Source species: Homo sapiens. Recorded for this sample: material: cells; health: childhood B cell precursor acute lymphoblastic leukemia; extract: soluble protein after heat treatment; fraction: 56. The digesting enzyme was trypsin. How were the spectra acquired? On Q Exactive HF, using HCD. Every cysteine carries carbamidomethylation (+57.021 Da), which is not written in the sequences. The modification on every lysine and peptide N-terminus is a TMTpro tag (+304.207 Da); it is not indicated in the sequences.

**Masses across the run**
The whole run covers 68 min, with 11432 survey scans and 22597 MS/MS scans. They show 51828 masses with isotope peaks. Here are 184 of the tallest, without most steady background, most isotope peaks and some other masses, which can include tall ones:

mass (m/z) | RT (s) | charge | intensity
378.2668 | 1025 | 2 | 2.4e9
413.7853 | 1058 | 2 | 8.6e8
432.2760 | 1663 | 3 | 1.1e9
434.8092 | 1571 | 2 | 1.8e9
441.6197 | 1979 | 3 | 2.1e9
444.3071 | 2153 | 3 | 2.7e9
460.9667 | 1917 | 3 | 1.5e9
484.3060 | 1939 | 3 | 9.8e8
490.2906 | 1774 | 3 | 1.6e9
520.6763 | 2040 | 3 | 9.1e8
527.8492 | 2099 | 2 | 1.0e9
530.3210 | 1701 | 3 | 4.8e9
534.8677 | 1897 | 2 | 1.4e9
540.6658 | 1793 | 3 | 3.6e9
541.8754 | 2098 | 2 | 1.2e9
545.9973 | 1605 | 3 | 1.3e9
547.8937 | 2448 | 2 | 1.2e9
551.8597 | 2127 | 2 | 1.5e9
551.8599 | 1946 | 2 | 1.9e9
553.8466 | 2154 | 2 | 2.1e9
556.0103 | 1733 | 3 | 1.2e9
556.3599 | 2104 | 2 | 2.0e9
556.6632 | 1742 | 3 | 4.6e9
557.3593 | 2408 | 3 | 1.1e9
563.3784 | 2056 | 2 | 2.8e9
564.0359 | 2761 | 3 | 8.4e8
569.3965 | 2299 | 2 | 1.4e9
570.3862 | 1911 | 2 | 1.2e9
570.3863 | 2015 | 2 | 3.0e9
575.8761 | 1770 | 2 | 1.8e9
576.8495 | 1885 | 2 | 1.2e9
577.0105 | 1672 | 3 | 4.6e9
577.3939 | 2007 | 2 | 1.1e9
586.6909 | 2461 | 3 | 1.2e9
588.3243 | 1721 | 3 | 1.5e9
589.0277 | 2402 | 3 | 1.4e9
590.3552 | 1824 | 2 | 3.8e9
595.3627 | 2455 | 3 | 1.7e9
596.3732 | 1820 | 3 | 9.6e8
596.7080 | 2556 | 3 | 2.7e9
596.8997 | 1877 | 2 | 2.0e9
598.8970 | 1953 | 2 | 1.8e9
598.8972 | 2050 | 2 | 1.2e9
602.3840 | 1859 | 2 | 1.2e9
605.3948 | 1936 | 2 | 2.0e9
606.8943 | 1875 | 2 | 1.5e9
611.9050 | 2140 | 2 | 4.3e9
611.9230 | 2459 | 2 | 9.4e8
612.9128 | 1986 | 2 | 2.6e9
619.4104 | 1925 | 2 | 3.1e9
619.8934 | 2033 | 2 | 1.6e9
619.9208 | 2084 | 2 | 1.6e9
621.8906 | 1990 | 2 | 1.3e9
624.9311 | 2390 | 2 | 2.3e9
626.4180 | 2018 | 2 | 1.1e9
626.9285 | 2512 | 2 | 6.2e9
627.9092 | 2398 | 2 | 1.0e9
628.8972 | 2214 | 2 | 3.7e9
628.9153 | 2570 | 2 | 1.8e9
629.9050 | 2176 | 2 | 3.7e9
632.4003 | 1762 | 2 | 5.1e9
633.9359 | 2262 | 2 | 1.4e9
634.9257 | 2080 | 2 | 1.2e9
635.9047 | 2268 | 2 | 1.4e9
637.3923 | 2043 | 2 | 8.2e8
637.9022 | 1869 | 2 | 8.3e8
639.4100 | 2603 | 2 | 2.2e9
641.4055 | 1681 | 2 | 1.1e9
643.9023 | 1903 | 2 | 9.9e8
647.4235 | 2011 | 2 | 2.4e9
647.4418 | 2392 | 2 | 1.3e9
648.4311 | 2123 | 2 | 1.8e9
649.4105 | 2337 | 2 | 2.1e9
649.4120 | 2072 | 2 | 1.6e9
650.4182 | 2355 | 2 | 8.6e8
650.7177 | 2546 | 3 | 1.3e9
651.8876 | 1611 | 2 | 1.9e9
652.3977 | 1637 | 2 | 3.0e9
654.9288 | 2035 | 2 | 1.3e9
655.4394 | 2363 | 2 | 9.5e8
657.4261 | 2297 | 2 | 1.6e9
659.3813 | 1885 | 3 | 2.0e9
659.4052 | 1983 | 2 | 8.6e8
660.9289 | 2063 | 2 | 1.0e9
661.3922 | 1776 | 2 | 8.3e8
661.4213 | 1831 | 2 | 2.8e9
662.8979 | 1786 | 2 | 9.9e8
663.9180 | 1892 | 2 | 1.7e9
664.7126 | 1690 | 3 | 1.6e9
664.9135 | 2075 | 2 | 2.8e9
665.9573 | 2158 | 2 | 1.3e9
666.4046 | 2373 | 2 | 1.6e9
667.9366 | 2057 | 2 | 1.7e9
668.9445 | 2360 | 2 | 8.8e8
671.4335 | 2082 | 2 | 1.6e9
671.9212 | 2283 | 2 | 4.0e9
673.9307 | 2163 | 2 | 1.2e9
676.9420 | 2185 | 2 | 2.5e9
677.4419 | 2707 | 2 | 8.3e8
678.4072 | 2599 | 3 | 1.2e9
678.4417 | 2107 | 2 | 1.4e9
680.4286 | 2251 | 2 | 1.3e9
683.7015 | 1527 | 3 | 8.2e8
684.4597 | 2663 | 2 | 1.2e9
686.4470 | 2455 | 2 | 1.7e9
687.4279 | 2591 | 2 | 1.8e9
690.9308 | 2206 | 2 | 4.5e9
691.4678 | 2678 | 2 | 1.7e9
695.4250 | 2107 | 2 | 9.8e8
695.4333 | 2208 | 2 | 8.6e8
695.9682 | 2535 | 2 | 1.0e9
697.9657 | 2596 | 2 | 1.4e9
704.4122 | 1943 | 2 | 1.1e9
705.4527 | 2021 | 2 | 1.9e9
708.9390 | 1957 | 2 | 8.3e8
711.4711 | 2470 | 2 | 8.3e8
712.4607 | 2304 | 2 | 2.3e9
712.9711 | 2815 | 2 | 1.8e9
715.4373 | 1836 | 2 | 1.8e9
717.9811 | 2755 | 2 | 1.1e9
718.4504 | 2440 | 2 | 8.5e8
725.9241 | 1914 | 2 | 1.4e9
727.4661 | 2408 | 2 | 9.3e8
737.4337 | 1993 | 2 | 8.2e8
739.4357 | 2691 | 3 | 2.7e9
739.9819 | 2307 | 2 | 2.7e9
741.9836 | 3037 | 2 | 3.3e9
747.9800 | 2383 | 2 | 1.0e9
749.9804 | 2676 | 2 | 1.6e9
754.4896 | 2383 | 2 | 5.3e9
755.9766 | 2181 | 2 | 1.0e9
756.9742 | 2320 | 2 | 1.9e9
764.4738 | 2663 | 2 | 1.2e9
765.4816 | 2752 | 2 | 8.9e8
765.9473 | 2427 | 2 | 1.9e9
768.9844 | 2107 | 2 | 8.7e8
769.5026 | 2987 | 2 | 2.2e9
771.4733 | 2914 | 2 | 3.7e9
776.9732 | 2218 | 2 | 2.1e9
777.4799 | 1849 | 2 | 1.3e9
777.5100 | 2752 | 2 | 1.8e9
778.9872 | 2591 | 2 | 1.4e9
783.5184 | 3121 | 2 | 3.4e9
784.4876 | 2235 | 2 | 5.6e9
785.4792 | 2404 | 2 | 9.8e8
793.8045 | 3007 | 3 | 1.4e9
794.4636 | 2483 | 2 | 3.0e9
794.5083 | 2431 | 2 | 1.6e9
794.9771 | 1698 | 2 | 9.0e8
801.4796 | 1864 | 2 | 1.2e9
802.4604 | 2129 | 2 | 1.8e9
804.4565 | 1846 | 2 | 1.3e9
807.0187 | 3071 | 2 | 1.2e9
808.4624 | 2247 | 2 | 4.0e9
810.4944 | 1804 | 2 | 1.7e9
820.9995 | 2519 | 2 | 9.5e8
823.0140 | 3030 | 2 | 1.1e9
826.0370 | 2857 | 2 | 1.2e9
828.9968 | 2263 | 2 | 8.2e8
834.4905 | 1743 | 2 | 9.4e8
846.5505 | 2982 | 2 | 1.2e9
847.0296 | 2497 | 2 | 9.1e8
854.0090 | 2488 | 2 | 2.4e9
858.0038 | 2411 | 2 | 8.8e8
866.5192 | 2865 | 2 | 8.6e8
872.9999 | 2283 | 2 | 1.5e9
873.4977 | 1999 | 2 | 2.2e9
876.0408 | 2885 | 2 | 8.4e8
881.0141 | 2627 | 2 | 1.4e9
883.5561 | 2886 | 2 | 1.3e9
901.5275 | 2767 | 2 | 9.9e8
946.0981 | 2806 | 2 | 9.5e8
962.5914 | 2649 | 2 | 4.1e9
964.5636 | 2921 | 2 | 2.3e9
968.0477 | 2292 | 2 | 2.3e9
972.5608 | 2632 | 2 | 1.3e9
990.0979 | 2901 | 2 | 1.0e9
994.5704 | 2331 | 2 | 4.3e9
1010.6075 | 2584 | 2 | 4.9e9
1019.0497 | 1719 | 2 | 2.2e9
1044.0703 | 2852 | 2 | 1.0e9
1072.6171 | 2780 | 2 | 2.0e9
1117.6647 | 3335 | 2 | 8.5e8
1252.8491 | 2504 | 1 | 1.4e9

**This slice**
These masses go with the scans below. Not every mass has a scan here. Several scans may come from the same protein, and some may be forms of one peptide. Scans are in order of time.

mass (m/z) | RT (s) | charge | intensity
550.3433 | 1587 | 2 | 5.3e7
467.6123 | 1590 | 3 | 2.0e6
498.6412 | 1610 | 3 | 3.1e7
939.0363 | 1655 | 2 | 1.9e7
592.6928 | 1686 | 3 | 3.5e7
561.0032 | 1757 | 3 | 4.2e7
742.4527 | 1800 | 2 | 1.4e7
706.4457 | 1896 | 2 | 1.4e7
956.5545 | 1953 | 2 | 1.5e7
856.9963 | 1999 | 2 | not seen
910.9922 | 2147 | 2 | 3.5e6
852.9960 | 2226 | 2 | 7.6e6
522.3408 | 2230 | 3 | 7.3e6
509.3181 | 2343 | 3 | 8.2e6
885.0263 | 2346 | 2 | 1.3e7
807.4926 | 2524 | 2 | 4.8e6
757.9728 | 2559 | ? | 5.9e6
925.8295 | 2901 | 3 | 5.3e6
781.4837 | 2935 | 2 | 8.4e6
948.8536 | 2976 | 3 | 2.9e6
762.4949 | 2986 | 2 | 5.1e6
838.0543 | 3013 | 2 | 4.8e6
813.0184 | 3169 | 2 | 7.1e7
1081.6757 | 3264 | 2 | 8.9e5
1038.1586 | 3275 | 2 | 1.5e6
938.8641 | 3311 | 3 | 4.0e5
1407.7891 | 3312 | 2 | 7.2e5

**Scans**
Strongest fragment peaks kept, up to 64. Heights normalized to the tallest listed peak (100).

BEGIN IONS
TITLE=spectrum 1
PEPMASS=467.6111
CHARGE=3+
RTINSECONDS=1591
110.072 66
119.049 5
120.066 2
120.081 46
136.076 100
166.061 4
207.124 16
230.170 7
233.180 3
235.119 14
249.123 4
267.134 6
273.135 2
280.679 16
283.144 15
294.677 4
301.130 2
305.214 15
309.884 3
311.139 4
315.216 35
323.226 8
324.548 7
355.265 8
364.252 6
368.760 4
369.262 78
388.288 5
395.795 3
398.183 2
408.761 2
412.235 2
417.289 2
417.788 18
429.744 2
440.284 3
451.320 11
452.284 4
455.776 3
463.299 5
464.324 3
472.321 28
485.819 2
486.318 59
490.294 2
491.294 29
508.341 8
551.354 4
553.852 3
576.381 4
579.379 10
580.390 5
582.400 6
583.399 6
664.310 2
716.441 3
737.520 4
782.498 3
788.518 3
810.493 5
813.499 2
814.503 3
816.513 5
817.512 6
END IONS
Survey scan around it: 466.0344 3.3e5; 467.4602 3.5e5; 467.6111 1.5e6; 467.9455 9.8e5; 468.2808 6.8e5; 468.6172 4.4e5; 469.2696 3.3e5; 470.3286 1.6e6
Fragment matches: y1 451.320, y2 508.341, y3 579.379, y4 716.441, y5 813.499, y6 2+ 455.776, b1 491.294, a1 463.299, imm H 110.072, intact tag 305.214
Best candidate: WPPHAGK
Chance of being right: 0.80
From: Lipopolysaccharide-responsive and beige-like anchor protein (LRBA, P50851), if the peptide is right

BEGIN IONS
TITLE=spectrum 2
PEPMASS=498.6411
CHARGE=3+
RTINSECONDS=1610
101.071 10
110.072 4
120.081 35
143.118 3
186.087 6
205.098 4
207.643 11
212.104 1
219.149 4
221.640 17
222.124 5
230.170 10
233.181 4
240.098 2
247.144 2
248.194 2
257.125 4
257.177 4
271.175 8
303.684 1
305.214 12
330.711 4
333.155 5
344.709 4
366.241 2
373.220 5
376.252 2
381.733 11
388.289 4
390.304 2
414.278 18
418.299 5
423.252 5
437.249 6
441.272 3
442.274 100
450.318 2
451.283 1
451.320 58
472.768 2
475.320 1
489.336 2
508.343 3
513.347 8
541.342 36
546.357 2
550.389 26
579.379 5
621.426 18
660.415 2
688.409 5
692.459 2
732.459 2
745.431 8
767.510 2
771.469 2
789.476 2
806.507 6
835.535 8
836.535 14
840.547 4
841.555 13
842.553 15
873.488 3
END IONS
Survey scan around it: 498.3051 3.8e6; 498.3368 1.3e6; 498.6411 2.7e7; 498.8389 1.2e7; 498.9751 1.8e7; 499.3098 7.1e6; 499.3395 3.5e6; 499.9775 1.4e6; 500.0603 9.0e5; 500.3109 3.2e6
Fragment matches: y1 451.320, y2 550.389, y3 621.426, y5 806.507, b1 442.274, b1 2+ 221.640, b2 541.342, b2 2+ 271.175, b3 688.409, b3 2+ 344.709, b4 745.431, b4 2+ 373.220, b5 873.488, b5 2+ 437.249, b6 2+ 472.768, y4-NH3 732.459, y5-NH3 789.476, a1 414.278, a2 513.347, a3 660.415, GQ internal 186.087, FG internal 205.098, VF-CO internal 219.149, VF internal 247.144, GQA internal 257.125, FGQ internal 333.155, imm Q 101.071, imm H 110.072, imm F 120.081, intact tag 305.214
Best candidate: HVFGQAVK
Chance of being right: 0.99
From: Coronin-1C (CORO1C, Q9ULV4)

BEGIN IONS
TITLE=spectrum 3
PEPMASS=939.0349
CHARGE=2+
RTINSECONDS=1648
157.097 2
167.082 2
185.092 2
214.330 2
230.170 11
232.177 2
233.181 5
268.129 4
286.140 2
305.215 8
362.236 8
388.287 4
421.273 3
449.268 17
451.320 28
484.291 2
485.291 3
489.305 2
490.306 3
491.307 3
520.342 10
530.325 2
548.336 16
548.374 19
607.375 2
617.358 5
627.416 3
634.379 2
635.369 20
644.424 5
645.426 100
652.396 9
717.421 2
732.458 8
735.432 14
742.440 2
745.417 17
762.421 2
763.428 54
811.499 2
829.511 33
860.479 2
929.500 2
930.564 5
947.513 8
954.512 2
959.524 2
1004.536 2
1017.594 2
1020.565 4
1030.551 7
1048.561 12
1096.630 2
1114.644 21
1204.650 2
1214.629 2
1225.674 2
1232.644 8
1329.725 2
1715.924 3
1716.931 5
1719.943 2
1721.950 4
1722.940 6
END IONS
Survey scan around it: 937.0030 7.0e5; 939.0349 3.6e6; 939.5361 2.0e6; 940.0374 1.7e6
Fragment matches: y1 451.320, y2 548.374, y3 645.426, y4 732.458, y5 829.511, y6 930.564, y7 1017.594, y8 1114.644, y10 1329.725, b1 362.236, b2 449.268, b3 548.336, b4 635.369, b5 763.428, b6 860.479, b7 947.513, b8 1048.561, b10 1232.644, y3-H2O 627.416, y5-H2O 811.499, y8-H2O 1096.630, y9-NH3 1225.674, b3-H2O 530.325, b4-H2O 617.358, b5-H2O 745.417, b7-H2O 929.500, b8-H2O 1030.551, b10-H2O 1214.629, a2 421.273, a3 520.342, a4 607.375, a5 735.432, a8 1020.565, a10 1204.650, PS-CO internal 157.097, PS-H2O internal 167.082, PS internal 185.092, PST-H2O internal 268.129, PST internal 286.140, intact tag 305.215
Best candidate: GSVSQPSTPSPPK
Chance of being right: 0.99
From: Protein transport protein Sec16A (SEC16A, O15027)

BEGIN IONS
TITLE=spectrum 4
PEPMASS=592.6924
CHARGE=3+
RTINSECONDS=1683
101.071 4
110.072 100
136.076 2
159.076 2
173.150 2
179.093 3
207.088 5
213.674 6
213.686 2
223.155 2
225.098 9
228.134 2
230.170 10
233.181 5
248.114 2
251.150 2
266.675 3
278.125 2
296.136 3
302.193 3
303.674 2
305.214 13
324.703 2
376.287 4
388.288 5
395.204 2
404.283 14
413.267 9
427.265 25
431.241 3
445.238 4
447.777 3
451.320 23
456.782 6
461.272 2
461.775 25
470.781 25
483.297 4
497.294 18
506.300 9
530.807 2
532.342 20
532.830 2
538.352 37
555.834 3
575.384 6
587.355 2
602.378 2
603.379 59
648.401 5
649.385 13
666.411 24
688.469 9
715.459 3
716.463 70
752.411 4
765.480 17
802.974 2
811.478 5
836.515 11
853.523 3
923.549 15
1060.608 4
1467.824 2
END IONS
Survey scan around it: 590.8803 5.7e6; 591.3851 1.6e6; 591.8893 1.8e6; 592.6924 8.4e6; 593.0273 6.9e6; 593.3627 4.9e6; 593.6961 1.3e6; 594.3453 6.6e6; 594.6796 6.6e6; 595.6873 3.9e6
Fragment matches: y1 451.320, y2 538.352, y3 666.411, y4 765.480, y5 836.515, y6 923.549, y7 1060.608, y7 2+ 530.807, y8 2+ 587.355, b1 404.283, b2 532.342, b3 603.379, b4 716.463, b5 853.523, b5 2+ 427.265, b6 2+ 470.781, b7 2+ 506.300, b8 2+ 555.834, y3-H2O 648.401, y3-NH3 649.385, y3-H2O 2+ 324.703, b6-H2O 2+ 461.775, b7-H2O 2+ 497.294, a1 376.287, a3 575.384, a4 688.469, SA internal 159.076, HS-H2O internal 207.088, LH-CO internal 223.155, HS internal 225.098, VQ internal 228.134, LH internal 251.150, HSA-H2O internal 278.125, HSA internal 296.136, HSAV internal 395.204, imm Q 101.071, imm H 110.072, intact tag 305.214
Best candidate: VQALHSAVQSK
Chance of being right: 0.99
From: Calpain-7 (CAPN7, Q9Y6W3)

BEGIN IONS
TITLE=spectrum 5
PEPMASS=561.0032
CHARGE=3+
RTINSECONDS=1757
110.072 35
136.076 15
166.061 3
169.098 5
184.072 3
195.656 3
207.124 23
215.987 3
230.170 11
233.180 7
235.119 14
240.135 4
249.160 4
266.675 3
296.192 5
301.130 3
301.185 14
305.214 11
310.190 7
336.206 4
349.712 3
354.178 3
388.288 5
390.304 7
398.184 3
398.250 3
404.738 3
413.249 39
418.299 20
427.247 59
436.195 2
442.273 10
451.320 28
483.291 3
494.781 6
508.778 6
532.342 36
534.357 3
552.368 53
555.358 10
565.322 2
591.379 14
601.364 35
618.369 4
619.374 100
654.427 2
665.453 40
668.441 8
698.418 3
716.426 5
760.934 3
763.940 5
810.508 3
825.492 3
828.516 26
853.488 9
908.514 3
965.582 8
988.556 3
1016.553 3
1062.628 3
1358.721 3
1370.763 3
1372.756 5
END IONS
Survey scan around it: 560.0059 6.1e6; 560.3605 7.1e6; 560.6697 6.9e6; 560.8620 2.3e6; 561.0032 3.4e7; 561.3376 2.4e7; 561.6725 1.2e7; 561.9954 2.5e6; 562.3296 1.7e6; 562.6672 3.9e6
Fragment matches: y1 451.320, y2 552.368, y3 665.453, y4 828.516, y5 965.582, y5 2+ 483.291, y6 1062.628, b1 418.299, b2 532.342, b3 619.374, b4 716.426, b5 853.488, b5 2+ 427.247, b6 1016.553, b6 2+ 508.778, b7 2+ 565.322, y2-H2O 534.357, y4-H2O 810.508, b3-H2O 601.364, b4-H2O 698.418, a1 390.304, a3 591.379, a5 825.492, a6 988.556, PH-CO internal 207.124, PH internal 235.119, HY internal 301.130, PHY internal 398.184, NSPH internal 436.195, imm H 110.072, imm Y 136.076, intact tag 305.214
Best candidate: INSPHYLTK
Chance of being right: 0.99
From: Calpain-7 (CAPN7, Q9Y6W3)

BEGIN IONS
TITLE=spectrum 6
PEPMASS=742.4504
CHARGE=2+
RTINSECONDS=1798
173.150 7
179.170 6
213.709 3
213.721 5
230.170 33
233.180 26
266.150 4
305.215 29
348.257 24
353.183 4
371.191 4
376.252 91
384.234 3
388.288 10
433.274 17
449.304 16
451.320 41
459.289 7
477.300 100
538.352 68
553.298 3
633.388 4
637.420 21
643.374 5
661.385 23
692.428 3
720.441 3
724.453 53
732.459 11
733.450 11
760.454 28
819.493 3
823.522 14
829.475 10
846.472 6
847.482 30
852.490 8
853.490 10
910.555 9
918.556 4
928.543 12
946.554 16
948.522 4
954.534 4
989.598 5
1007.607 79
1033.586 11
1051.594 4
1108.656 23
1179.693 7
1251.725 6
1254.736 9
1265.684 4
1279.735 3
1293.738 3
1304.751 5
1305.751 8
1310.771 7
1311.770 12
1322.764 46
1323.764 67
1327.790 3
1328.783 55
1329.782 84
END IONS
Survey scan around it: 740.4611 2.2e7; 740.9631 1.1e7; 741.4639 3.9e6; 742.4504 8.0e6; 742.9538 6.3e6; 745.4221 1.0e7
Fragment matches: y1 451.320, y2 538.352, y3 637.420, y4 724.453, y5 823.522, y6 910.555, y7 1007.607, y8 1108.656, b1 376.252, b2 477.300, b4 661.385, b5 760.454, b6 847.482, b7 946.554, b8 1033.586, y7-H2O 989.598, b2-H2O 459.289, b4-H2O 643.374, b6-H2O 829.475, b7-H2O 928.543, a1 348.257, a2 449.304, a4 633.388, a5 732.459, a6 819.493, a7 918.556, precursor-H2O 2+ 733.450, PSVS internal 371.191, intact tag 305.215
Best candidate: ATPSVSVSK
Chance of being right: 0.99
From: Lipopolysaccharide-responsive and beige-like anchor protein (LRBA, P50851)

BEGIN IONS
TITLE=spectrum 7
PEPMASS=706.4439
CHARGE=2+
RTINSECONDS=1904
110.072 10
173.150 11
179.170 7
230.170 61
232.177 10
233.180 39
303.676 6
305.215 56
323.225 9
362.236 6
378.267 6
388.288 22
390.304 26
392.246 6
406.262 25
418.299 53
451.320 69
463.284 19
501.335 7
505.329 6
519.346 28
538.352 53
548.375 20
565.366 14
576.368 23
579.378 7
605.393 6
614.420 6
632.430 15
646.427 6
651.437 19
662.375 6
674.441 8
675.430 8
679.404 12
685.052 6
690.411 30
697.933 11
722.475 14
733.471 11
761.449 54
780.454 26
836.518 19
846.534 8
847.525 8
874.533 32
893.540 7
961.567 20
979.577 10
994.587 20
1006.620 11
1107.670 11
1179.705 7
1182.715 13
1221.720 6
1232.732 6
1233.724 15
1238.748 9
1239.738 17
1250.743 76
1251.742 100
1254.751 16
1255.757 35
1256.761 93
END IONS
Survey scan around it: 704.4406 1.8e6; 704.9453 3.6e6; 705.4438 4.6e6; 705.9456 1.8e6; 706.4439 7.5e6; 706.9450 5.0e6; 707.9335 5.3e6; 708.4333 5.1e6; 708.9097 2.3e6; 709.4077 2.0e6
Fragment matches: y1 451.320, y2 538.352, y3 651.437, y4 722.475, y5 836.518, y7 1006.620, b1 406.262, b2 463.284, b3 576.368, b4 690.411, b5 761.449, b6 874.533, b7 961.567, a1 378.267, a3 548.375, a6 846.534, precursor-NH3 2+ 697.933, intact tag 305.215
Best candidate: TGINAISK
Chance of being right: 0.99
From: Actin-related protein 3 (ACTR3, P61158)

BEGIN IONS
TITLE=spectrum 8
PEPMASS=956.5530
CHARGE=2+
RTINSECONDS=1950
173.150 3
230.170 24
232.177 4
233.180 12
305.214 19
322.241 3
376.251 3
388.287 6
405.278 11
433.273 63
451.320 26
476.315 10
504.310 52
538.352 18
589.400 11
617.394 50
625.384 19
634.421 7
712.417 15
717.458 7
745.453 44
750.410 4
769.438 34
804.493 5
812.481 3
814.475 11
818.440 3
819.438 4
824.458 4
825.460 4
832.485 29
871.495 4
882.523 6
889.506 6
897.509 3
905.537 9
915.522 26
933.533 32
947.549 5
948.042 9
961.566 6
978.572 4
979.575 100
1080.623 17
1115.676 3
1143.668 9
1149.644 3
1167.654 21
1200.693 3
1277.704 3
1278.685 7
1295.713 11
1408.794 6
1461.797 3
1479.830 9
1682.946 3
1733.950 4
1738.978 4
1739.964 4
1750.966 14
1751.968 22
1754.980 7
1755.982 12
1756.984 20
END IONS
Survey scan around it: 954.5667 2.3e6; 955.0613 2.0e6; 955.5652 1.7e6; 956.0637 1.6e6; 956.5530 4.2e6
Fragment matches: y1 451.320, y2 538.352, y3 625.384, y4 712.417, y5 769.438, y6 882.523, y7 979.575, y8 1080.623, y9 1167.654, y10 1295.713, y11 1408.794, y12 1479.830, b1 433.273, b2 504.310, b3 617.394, b4 745.453, b5 832.485, b6 933.533, b8 1143.668, b9 1200.693, b12 1461.797, y7-H2O 961.566, y9-H2O 1149.644, y10-H2O 1277.704, y10-NH3 1278.685, b5-H2O 814.475, b6-H2O 915.522, a1 405.278, a2 476.315, a3 589.400, a4 717.458, a5 804.493, a6 905.537, a8 1115.676, precursor-H2O 2+ 947.549, precursor-NH3 2+ 948.042, intact tag 305.214
Best candidate: QALQSTPLGSSSK
Chance of being right: 0.99
From: Protein transport protein Sec16A (SEC16A, O15027)

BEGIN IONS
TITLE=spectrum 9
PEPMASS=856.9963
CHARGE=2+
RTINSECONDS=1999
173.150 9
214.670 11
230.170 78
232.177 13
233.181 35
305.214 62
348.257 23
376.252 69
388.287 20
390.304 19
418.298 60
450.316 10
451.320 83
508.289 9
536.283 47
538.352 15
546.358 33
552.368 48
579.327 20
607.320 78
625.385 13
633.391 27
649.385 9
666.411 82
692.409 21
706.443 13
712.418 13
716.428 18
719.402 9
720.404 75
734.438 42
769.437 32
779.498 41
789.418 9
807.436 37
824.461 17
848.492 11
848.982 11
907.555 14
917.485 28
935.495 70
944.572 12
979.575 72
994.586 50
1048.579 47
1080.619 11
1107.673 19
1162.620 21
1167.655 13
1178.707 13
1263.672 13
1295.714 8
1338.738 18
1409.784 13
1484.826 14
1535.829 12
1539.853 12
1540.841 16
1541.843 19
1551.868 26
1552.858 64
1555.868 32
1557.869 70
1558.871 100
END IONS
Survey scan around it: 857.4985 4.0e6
Against scan 8, this peptide measures about 199.11 Da lighter. Shared peaks include that scan's y2, y3, y4, y5, y7, y8, y9 and y10. Moved by the same mass: scan 8's b8 to 944.572 (b6 here).
Fragment matches: y1 451.320, y2 538.352, y3 625.385, y4 712.418, y5 769.437, y7 979.575, y8 1080.619, y9 1167.655, y10 1295.714, b1 418.298, b2 546.358, b3 633.391, b4 734.438, b6 944.572, b4-H2O 716.428, a1 390.304, a4 706.443, precursor-NH3 2+ 848.492, intact tag 305.214
Best candidate: LQSTPLGSSSK
Chance of being right: 0.90
From: Protein transport protein Sec16A (SEC16A, O15027)

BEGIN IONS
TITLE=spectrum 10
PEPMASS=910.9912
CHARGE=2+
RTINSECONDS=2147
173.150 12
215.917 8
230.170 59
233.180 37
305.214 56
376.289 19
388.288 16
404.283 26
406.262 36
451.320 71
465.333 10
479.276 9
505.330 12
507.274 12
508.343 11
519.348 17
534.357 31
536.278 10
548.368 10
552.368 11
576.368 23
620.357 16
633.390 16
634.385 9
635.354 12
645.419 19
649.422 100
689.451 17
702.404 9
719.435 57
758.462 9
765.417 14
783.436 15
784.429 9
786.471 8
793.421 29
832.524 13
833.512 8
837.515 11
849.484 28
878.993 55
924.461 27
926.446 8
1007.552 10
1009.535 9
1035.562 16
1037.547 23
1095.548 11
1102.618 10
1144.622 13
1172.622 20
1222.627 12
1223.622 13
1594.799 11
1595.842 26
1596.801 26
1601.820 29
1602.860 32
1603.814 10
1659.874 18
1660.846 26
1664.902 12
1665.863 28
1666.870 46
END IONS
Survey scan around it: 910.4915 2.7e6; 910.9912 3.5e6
Fragment matches: y1 451.320, y4 783.436, b1 406.262, b2 519.348, b3 633.390, b4 793.421, b5 924.461, b6 1037.547, b8 1222.627, y2-CH4SO 534.357, y4-CH4SO 719.435, y5-CH4SO 832.524, intact tag 305.214, b8 isotope 1223.622
Best candidate: TLNCMIGQM[+15.9949]K via the M+1 peak
Chance of being right: 0.99
From: Exocyst complex component 5 (EXOC5, O00471)

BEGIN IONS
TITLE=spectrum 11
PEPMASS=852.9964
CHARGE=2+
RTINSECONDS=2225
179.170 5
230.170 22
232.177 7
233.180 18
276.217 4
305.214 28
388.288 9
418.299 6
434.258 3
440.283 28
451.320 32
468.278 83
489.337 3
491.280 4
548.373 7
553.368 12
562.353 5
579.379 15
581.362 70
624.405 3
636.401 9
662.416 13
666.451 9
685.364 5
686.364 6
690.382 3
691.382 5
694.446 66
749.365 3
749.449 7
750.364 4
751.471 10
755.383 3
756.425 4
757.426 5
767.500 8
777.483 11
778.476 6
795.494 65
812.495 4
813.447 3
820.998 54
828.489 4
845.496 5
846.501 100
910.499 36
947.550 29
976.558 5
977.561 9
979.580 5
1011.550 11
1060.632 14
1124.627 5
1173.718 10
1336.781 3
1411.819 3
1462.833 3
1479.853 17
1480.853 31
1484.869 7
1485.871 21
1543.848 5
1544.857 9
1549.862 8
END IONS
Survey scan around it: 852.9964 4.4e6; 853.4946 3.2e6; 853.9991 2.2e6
Fragment matches: y1 451.320, y2 579.379, y4 813.447, y5 910.499, y6 1011.550, y7 1124.627, b1 468.278, b2 581.362, b3 694.446, b4 795.494, b6 979.580, y2-NH3 562.353, y3-CH4SO 662.416, y4-CH4SO 749.449, y5-CH4SO 846.501, y6-CH4SO 947.550, y7-CH4SO 1060.632, y8-CH4SO 1173.718, b4-H2O 777.483, a1 440.283, a2 553.368, a3 666.451, a4 767.500, precursor-CH4SO 2+ 820.998, intact tag 305.214
Best candidate: YLLTPSM[+15.9949]QK
Chance of being right: 0.99
From: Proteasome assembly chaperone 2 (PSMG2, Q969U7)

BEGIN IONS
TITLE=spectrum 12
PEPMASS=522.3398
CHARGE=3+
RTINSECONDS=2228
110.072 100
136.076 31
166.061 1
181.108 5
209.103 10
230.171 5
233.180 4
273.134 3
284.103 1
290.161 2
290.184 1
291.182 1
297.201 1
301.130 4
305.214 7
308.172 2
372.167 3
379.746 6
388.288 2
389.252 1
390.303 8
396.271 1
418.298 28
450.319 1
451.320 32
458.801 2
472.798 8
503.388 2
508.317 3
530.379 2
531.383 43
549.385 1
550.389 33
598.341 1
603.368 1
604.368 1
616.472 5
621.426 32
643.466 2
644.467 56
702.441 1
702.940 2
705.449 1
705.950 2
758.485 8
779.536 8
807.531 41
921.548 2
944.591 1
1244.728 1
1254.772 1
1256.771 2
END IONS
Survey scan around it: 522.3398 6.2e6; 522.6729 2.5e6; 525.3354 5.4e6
Fragment matches: y1 451.320, y2 550.389, y3 621.426, y4 758.485, y4 2+ 379.746, y5 921.548, b1 418.298, b2 531.383, b3 644.467, b4 807.531, b5 944.591, b5 2+ 472.798, b6 2+ 508.317, a1 390.303, a2 503.388, a3 616.472, a4 779.536, HA-CO internal 181.108, HA internal 209.103, YH-CO internal 273.134, YH internal 301.130, HAV internal 308.172, YHA internal 372.167, imm H 110.072, imm Y 136.076, intact tag 305.214
Best candidate: ILLYHAVK
Chance of being right: 0.99
From: Lipopolysaccharide-responsive and beige-like anchor protein (LRBA, P50851)

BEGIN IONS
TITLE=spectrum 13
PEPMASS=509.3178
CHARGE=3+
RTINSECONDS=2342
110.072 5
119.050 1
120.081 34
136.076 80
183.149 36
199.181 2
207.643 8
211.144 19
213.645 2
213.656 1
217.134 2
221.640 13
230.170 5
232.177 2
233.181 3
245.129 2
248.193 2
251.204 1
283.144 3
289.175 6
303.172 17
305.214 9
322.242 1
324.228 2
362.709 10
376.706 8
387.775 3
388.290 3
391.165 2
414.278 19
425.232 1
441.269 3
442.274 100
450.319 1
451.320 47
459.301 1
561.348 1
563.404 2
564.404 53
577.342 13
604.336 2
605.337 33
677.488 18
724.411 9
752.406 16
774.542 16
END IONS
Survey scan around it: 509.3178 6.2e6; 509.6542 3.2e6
Fragment matches: y1 451.320, y2 564.404, y3 677.488, y4 774.542, y4 2+ 387.775, b1 442.274, b1 2+ 221.640, b2 605.337, b2 2+ 303.172, b3 752.406, b3 2+ 376.706, b4 2+ 425.232, a1 414.278, a2 577.342, a3 724.411, PL-CO internal 183.149, PL internal 211.144, FP-CO internal 217.134, FP internal 245.129, PLL internal 324.228, imm H 110.072, imm F 120.081, imm Y 136.076, intact tag 305.214
Best candidate: HYFPLLK
Chance of being right: 0.98
From: Thimet oligopeptidase (THOP1, P52888)

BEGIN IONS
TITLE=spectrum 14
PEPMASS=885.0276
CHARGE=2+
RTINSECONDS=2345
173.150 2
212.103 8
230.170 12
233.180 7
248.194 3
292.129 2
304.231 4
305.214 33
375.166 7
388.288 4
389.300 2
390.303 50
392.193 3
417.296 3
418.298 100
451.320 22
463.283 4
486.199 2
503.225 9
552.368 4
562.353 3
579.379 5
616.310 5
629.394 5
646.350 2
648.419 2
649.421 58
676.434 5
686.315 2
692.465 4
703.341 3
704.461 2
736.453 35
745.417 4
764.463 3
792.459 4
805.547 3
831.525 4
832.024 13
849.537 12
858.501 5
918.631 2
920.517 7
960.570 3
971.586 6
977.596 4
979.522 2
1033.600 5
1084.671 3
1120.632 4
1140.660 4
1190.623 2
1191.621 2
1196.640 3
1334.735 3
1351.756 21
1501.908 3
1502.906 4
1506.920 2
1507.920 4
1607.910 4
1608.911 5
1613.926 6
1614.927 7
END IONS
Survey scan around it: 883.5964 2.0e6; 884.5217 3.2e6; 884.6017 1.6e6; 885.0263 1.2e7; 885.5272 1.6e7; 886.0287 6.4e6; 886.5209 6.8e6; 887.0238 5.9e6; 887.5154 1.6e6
Fragment matches: y1 451.320, y2 552.368, y3 649.421, y4 736.453, y5 849.537, y6 977.596, y7 1140.660, y9 1351.756, b1 418.298, b3 629.394, b4 792.459, b5 920.517, b6 1033.600, b7 1120.632, y5-H2O 831.525, y6-NH3 960.570, y9-NH3 1334.735, a1 390.303, a4 764.463, PN internal 212.103, YQ internal 292.129, PNY internal 375.166, PNYQ internal 503.225, PNYQL internal 616.310, PNYQLS internal 703.341, intact tag 305.214
Best candidate: IPNYQLSPTK
Chance of being right: 0.99
From: Nibrin (NBN, O60934)

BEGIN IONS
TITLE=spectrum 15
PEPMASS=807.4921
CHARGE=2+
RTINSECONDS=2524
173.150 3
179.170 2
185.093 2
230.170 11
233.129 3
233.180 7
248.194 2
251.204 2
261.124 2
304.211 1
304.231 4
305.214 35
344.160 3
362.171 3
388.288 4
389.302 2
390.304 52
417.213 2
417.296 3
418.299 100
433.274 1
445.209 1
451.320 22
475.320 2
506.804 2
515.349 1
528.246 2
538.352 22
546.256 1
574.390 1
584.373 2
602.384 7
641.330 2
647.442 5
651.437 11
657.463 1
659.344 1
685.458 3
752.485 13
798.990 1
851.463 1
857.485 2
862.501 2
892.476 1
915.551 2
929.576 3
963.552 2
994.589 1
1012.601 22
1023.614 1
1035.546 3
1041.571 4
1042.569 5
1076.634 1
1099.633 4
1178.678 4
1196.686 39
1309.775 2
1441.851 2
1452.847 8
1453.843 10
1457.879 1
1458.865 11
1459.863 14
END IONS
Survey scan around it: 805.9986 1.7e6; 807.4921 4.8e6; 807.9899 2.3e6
Fragment matches: y1 451.320, y2 538.352, y3 651.437, y4 752.485, y5 915.551, y6 1012.601, y6 2+ 506.804, y7 1099.633, y8 1196.686, b1 418.299, b2 515.349, b3 602.384, b5 862.501, b6 963.552, b7 1076.634, y6-H2O 994.589, y8-H2O 1178.678, b3-H2O 584.373, a1 390.304, a3 574.390, PS internal 185.093, PY-CO internal 233.129, PY internal 261.124, PYT-H2O internal 344.160, PYT internal 362.171, PSPY internal 445.209, PSPYT internal 546.256, PSPYTL internal 659.344, intact tag 305.214
Best candidate: IPSPYTLSK
Chance of being right: 0.99
From: Calpain-7 (CAPN7, Q9Y6W3)

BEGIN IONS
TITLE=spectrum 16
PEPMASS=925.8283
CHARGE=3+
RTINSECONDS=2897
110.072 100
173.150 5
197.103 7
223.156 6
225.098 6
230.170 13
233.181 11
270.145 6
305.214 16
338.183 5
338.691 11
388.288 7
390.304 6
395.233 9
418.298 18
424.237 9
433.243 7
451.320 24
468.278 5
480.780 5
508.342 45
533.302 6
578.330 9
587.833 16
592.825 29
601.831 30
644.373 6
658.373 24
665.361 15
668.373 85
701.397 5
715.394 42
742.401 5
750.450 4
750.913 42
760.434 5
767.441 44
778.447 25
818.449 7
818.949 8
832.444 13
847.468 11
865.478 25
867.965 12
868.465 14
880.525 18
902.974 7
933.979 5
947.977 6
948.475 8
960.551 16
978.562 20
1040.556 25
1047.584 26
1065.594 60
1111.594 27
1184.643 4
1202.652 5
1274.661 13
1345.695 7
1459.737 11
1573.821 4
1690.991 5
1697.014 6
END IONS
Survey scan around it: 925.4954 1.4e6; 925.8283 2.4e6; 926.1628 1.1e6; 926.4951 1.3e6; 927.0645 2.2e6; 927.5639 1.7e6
Fragment matches: y1 451.320, y2 508.342, y3 668.373, y4 767.441, y5 880.525, y6 1040.556, y7 1111.594, y8 1274.661, y9 1345.695, y10 1459.737, b1 418.298, b2 578.330, b3 665.361, b4 778.447, b5 865.478, b6 978.562, b7 1065.594, b8 1202.652, b8 2+ 601.831, b9 2+ 658.373, b10 2+ 715.394, b11 2+ 750.913, b12 2+ 832.444, b13 2+ 867.965, b14 2+ 947.977, b4-H2O 760.434, b5-H2O 847.468, b6-H2O 960.551, b7-H2O 1047.584, b8-H2O 1184.643, b8-H2O 2+ 592.825, b11-NH3 2+ 742.401, a1 390.304, a4 750.450, SH-CO internal 197.103, SH internal 225.098, LSH internal 338.183, imm H 110.072, intact tag 305.214, b13 2+ isotope 868.465, b14 2+ isotope 948.475
Best candidate: LCSISLSHINAYACLVCGK via the M+1 peak
Chance of being right: 0.99
From: Ubiquitin carboxyl-terminal hydrolase 39 (USP39, Q53GS9)

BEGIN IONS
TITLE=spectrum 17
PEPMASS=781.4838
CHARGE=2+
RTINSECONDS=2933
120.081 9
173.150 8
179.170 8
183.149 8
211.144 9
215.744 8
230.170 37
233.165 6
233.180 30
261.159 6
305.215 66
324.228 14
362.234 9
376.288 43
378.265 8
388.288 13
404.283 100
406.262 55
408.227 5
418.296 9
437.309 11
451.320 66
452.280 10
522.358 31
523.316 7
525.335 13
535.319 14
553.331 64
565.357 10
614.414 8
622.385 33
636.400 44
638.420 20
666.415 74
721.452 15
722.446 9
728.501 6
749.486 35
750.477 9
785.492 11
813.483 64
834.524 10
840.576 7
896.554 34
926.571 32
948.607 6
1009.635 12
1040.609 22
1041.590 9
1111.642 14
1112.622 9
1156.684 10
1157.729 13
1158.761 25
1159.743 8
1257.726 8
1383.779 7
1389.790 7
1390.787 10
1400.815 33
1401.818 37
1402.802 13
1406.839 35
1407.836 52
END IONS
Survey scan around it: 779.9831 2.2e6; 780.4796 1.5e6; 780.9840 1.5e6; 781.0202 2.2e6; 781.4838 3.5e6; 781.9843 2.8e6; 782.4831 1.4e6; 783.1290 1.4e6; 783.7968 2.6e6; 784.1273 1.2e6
Fragment matches: y1 451.320, y2 522.358, y3 636.400, y4 749.486, y5 896.554, y6 1009.635, b1 406.262, b2 553.331, b3 666.415, b4 813.483, b5 926.571, b6 1040.609, b7 1111.642, b2-H2O 535.319, a1 378.265, a2 525.335, a3 638.420, a4 785.492, FI-CO internal 233.165, FI internal 261.159, FIF internal 408.227, imm F 120.081, intact tag 305.215
Best candidate: TFIFLNAK
Chance of being right: 0.99
From: Nibrin (NBN, O60934)

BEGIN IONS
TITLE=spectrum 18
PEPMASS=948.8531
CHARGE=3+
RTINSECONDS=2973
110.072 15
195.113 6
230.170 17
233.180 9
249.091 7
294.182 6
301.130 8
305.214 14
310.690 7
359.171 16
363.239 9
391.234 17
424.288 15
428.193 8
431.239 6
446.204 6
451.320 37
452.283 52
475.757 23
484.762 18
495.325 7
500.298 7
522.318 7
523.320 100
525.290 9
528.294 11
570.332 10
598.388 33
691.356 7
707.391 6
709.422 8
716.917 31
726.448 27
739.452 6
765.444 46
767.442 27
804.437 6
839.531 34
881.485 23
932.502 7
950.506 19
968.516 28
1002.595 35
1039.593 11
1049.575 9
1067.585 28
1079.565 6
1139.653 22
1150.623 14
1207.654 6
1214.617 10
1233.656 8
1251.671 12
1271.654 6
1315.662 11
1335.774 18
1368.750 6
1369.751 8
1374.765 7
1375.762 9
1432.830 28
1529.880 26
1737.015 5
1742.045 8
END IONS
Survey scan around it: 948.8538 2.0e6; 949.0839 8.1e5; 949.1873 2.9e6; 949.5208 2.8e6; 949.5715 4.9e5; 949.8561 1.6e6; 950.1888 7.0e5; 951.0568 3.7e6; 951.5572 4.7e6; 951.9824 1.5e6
Fragment matches: y1 451.320, y2 598.388, y3 726.448, y4 839.531, y5 1002.595, y6 1139.653, y6 2+ 570.332, y8 1335.774, y9 1432.830, y9 2+ 716.917, y10 1529.880, y10 2+ 765.444, b1 452.283, b2 523.320, b4 767.442, b5 881.485, b6 968.516, b7 1067.585, b8 1214.617, b9 1315.662, y3-NH3 709.422, b6-H2O 950.506, b7-H2O 1049.575, b8-CH4SO 1150.623, b9-CH4SO 1251.671, a1 424.288, a2 495.325, a4 739.452, a7 1039.593, PP internal 195.113, M[+15.9949]T internal 249.091, PPV internal 294.182, HY internal 301.130, PFN internal 359.171, PPPV internal 391.234, PPVH internal 431.239, PFNS internal 446.204, PPPVH internal 528.294, PPPVHY internal 691.356, PPVHYL internal 707.391, imm H 110.072, intact tag 305.214
Best candidate: FAPFNSVM[+15.9949]TPPPVHYLQFK
Chance of being right: 0.99
From: N-alpha-acetyltransferase 35, NatC auxiliary subunit (NAA35, Q5VZE5)

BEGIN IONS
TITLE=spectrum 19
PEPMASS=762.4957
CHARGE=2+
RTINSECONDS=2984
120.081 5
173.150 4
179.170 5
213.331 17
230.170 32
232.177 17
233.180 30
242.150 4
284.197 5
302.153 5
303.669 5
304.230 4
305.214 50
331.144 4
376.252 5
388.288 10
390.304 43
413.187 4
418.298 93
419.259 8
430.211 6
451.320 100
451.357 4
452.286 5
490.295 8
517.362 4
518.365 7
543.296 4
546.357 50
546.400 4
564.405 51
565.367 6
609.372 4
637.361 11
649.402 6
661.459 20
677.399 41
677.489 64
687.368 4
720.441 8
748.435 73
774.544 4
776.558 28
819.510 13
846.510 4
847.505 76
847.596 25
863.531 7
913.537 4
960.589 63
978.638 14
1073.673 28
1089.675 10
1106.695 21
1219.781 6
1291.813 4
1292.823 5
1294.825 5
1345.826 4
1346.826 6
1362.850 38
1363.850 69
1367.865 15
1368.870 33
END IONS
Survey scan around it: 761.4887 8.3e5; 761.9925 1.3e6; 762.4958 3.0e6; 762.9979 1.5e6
Fragment matches: y1 451.320, y2 564.405, y3 677.489, y4 776.558, y5 847.596, y6 978.638, y7 1106.695, b1 418.298, b2 546.357, b3 677.399, b4 748.435, b5 847.505, b6 960.589, b7 1073.673, y7-NH3 1089.675, a1 390.304, a2 518.365, a3 649.402, a4 720.441, a5 819.510, AVL internal 284.197, MAV internal 302.153, QMA internal 331.144, QMAV internal 430.211, intact tag 305.214
Best candidate: IQMAVLLK
Chance of being right: 0.99
From: Proteasome assembly chaperone 2 (PSMG2, Q969U7)

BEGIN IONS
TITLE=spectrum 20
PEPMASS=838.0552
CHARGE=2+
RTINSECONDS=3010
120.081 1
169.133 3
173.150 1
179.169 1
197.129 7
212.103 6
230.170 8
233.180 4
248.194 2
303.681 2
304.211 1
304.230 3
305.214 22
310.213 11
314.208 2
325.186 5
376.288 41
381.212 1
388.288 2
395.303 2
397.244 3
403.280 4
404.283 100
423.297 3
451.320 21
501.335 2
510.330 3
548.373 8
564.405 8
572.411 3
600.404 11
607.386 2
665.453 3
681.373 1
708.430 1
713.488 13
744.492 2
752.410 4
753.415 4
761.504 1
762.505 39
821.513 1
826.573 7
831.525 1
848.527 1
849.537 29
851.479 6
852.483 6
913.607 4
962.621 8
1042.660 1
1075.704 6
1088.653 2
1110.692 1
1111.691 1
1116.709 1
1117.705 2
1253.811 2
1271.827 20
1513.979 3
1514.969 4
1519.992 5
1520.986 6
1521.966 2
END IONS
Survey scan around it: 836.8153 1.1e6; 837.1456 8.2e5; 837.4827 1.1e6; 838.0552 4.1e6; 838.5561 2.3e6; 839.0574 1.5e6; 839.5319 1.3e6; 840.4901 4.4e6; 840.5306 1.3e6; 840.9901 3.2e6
Fragment matches: y1 451.320, y2 564.405, y3 665.453, y4 762.505, y5 849.537, y6 962.621, y7 1075.704, y9 1271.827, b1 404.283, b2 501.335, b3 600.404, b4 713.488, b5 826.573, b6 913.607, y4-H2O 744.492, y5-H2O 831.525, y9-H2O 1253.811, a1 376.288, a3 572.411, PV-CO internal 169.133, PV internal 197.129, PVL internal 310.213, LIS internal 314.208, PVLI internal 423.297, PVLIS internal 510.330, PVLISP internal 607.386, intact tag 305.214
Best candidate: VPVLISPTLK
Chance of being right: 0.99
From: Tyrosine-protein kinase ABL2 (ABL2, P42684)

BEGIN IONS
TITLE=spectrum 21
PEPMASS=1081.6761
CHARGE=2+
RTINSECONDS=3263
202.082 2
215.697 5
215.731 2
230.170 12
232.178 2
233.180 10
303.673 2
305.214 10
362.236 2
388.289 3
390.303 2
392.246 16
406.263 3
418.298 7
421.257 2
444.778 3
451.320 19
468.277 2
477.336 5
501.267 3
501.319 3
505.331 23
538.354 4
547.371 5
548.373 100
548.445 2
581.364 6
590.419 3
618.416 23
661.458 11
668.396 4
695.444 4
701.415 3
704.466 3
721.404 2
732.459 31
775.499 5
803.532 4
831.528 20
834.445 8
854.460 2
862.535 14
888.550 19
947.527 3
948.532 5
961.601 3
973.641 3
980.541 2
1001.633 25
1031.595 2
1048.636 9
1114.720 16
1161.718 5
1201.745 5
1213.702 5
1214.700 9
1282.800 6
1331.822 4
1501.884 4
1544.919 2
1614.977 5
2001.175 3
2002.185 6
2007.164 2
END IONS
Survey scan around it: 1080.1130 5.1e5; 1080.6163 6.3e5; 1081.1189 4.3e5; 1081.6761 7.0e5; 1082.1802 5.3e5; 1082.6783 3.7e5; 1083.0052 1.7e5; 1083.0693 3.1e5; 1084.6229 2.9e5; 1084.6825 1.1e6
Fragment matches: y1 451.320, y2 548.373, y3 661.458, y4 775.499, y5 862.535, y6 961.601, y7 1048.636, y8 1161.718, y8 2+ 581.364, y10 1331.822, b1 392.246, b2 505.331, b3 618.416, b4 732.459, b5 831.528, b6 888.550, b7 1001.633, b8 1114.720, b9 1201.745, b12 1501.884, b13 1614.977, b10-H2O 1282.800, a2 477.336, a3 590.419, a4 704.466, a5 803.532, a7 973.641, SN internal 202.082, intact tag 305.214
Best candidate: SLINVGLISVSNLPK
Chance of being right: 0.99
From: Acidic leucine-rich nuclear phosphoprotein 32 family member B (ANP32B, Q92688)

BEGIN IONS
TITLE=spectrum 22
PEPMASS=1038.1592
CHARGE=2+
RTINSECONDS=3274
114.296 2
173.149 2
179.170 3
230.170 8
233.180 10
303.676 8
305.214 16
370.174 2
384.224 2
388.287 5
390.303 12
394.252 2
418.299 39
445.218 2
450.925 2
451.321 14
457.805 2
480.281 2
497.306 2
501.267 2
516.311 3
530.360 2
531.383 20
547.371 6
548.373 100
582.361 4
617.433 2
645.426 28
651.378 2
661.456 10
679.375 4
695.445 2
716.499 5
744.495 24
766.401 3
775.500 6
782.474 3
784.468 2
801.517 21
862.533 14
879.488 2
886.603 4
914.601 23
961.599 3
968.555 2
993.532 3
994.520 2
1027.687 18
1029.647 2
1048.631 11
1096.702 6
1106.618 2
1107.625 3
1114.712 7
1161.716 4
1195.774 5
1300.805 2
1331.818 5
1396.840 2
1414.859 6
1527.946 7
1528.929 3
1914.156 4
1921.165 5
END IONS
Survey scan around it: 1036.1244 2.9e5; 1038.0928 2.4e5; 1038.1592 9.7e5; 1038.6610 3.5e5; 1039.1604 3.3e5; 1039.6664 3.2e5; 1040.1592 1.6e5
Relative to scan 21, this peptide measures about 87.03 Da lighter. The peaks in common include that scan's y2, y3, y4, y5, y6, y7, y8 and y10. Shifted by that mass: scan 21's b2 to 418.299 (b1 here), b3 to 531.383 (b2 here), b4 to 645.426 (b3 here), b5 to 744.495 (b4 here), b6 to 801.517 (b5 here).
Fragment matches: y1 451.321, y2 548.373, y3 661.456, y4 775.500, y5 862.533, y6 961.599, y7 1048.631, y8 1161.716, y10 1331.818, b1 418.299, b2 531.383, b3 645.426, b4 744.495, b5 801.517, b6 914.601, b7 1027.687, b8 1114.712, b10 1300.805, b11 1414.859, b12 1527.946, y2-H2O 530.360, y7-NH3 2+ 516.311, b8-H2O 1096.702, b9-H2O 1195.774, b11-H2O 1396.840, a1 390.303, a3 617.433, a4 716.499, a6 886.603, precursor-NH3 2+ 1029.647, INVG internal 384.224, intact tag 305.214
Best candidate: LINVGLISVSNLPK
Chance of being right: 0.99
From: Acidic leucine-rich nuclear phosphoprotein 32 family member B (ANP32B, Q92688)

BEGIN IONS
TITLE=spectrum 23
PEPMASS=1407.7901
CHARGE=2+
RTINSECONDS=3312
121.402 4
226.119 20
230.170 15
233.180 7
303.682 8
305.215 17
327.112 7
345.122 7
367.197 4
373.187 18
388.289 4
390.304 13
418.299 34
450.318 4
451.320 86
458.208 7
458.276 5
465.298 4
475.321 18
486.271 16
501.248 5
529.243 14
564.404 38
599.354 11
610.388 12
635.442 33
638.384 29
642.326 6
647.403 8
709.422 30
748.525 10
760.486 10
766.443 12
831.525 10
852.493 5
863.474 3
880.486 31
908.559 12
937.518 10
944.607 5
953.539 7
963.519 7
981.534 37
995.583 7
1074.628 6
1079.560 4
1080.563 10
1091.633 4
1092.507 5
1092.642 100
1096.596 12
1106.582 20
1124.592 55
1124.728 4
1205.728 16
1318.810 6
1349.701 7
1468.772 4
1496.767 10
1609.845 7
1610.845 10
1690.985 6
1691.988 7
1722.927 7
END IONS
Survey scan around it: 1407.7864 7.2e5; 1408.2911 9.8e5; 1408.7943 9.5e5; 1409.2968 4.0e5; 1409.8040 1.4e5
Fragment matches: y1 451.320, y2 564.404, y3 635.442, y4 748.525, y5 908.559, y6 995.583, y7 1092.642, y8 1205.728, y9 1318.810, y12 1690.985, b1 418.299, b2 475.321, b3 638.384, b4 709.422, b5 766.443, b6 880.486, b7 981.534, b8 1124.592, b10 1349.701, b11 1496.767, b12 1609.845, b13 1722.927, y7-H2O 1074.628, b7-H2O 963.519, b8-H2O 1106.582, a1 390.304, a3 610.388, a6 852.493, a7 953.539, a8 1096.596, a11 1468.772, PQ internal 226.119, PSC-H2O internal 327.112, PSC internal 345.122, PQF internal 373.187, IPSC internal 458.208, PQFI internal 486.271, PSCIA internal 529.243, PQFII internal 599.354, PSCIAI internal 642.326, intact tag 305.215, b12 isotope 1610.845, y12 isotope 1691.988
Best candidate: LGYAGNTE[+14.0157]PQFIIPSCIAIK
Chance of being right: 0.90
From: Actin-related protein 3 (ACTR3, P61158)

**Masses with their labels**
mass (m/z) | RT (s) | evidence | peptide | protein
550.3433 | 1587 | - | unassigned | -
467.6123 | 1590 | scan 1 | WPPHAGK (uncertain) | LRBA, if the peptide is right
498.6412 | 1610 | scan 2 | HVFGQAVK | CORO1C
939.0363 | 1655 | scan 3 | GSVSQPSTPSPPK | SEC16A
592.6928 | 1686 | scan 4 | VQALHSAVQSK | CAPN7
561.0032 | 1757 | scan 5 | INSPHYLTK | CAPN7
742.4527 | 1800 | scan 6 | ATPSVSVSK | LRBA
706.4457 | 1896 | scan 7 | TGINAISK | ACTR3
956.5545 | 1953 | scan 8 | QALQSTPLGSSSK | SEC16A
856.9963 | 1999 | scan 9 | LQSTPLGSSSK | SEC16A
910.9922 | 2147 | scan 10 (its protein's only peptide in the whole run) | TLNCMIGQM[+15.9949]K via the M+1 peak | EXOC5 (rests on one peptide)
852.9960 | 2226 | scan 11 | YLLTPSM[+15.9949]QK | PSMG2
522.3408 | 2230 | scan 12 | ILLYHAVK | LRBA
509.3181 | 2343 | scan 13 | HYFPLLK | THOP1
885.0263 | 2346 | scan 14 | IPNYQLSPTK | NBN
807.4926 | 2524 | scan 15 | IPSPYTLSK | CAPN7
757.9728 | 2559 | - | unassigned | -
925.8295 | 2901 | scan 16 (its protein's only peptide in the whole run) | LCSISLSHINAYACLVCGK via the M+1 peak | USP39 (rests on one peptide)
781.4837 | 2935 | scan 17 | TFIFLNAK | NBN
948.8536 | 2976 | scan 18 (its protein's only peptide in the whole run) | FAPFNSVM[+15.9949]TPPPVHYLQFK | NAA35 (rests on one peptide)
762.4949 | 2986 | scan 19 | IQMAVLLK | PSMG2
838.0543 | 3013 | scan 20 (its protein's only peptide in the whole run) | VPVLISPTLK | ABL2 (rests on one peptide)
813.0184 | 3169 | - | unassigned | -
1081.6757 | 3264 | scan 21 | SLINVGLISVSNLPK | ANP32B
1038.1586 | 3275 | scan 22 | LINVGLISVSNLPK | ANP32B
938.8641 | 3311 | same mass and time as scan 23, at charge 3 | LGYAGNTE[+14.0157]PQFIIPSCIAIK | ACTR3
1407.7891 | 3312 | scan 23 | LGYAGNTE[+14.0157]PQFIIPSCIAIK | ACTR3

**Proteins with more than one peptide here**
- Scans 3, 8 and 9: 3 peptides of Protein transport protein Sec16A (SEC16A, O15027). These scans cover residues 60-72 and 586-598 of its 2357 residues.
- Scans 4, 5 and 15: 3 peptides of Calpain-7 (CAPN7, Q9Y6W3). These scans cover residues 64-74, 633-641 and 682-690 of its 813 residues.
- Scans 6 and 12: 2 peptides of Lipopolysaccharide-responsive and beige-like anchor protein (LRBA, P50851). These scans cover residues 896-903 and 1666-1674 of its 2863 residues. Scan 1 may belong here too.
- Scans 7 and 23: 2 peptides of Actin-related protein 3 (ACTR3, P61158). These scans cover residues 19-38 and 257-264 of its 418 residues.
- Scans 11 and 19: 2 peptides of Proteasome assembly chaperone 2 (PSMG2, Q969U7). These scans cover residues 141-149 and 199-206 of its 264 residues.
- Scans 14 and 17: 2 peptides of Nibrin (NBN, O60934). These scans cover residues 226-233 and 426-435 of its 754 residues.
- Scans 21 and 22: 2 peptides of Acidic leucine-rich nuclear phosphoprotein 32 family member B (ANP32B, Q92688). These scans cover residues 48-62 of its 251 residues.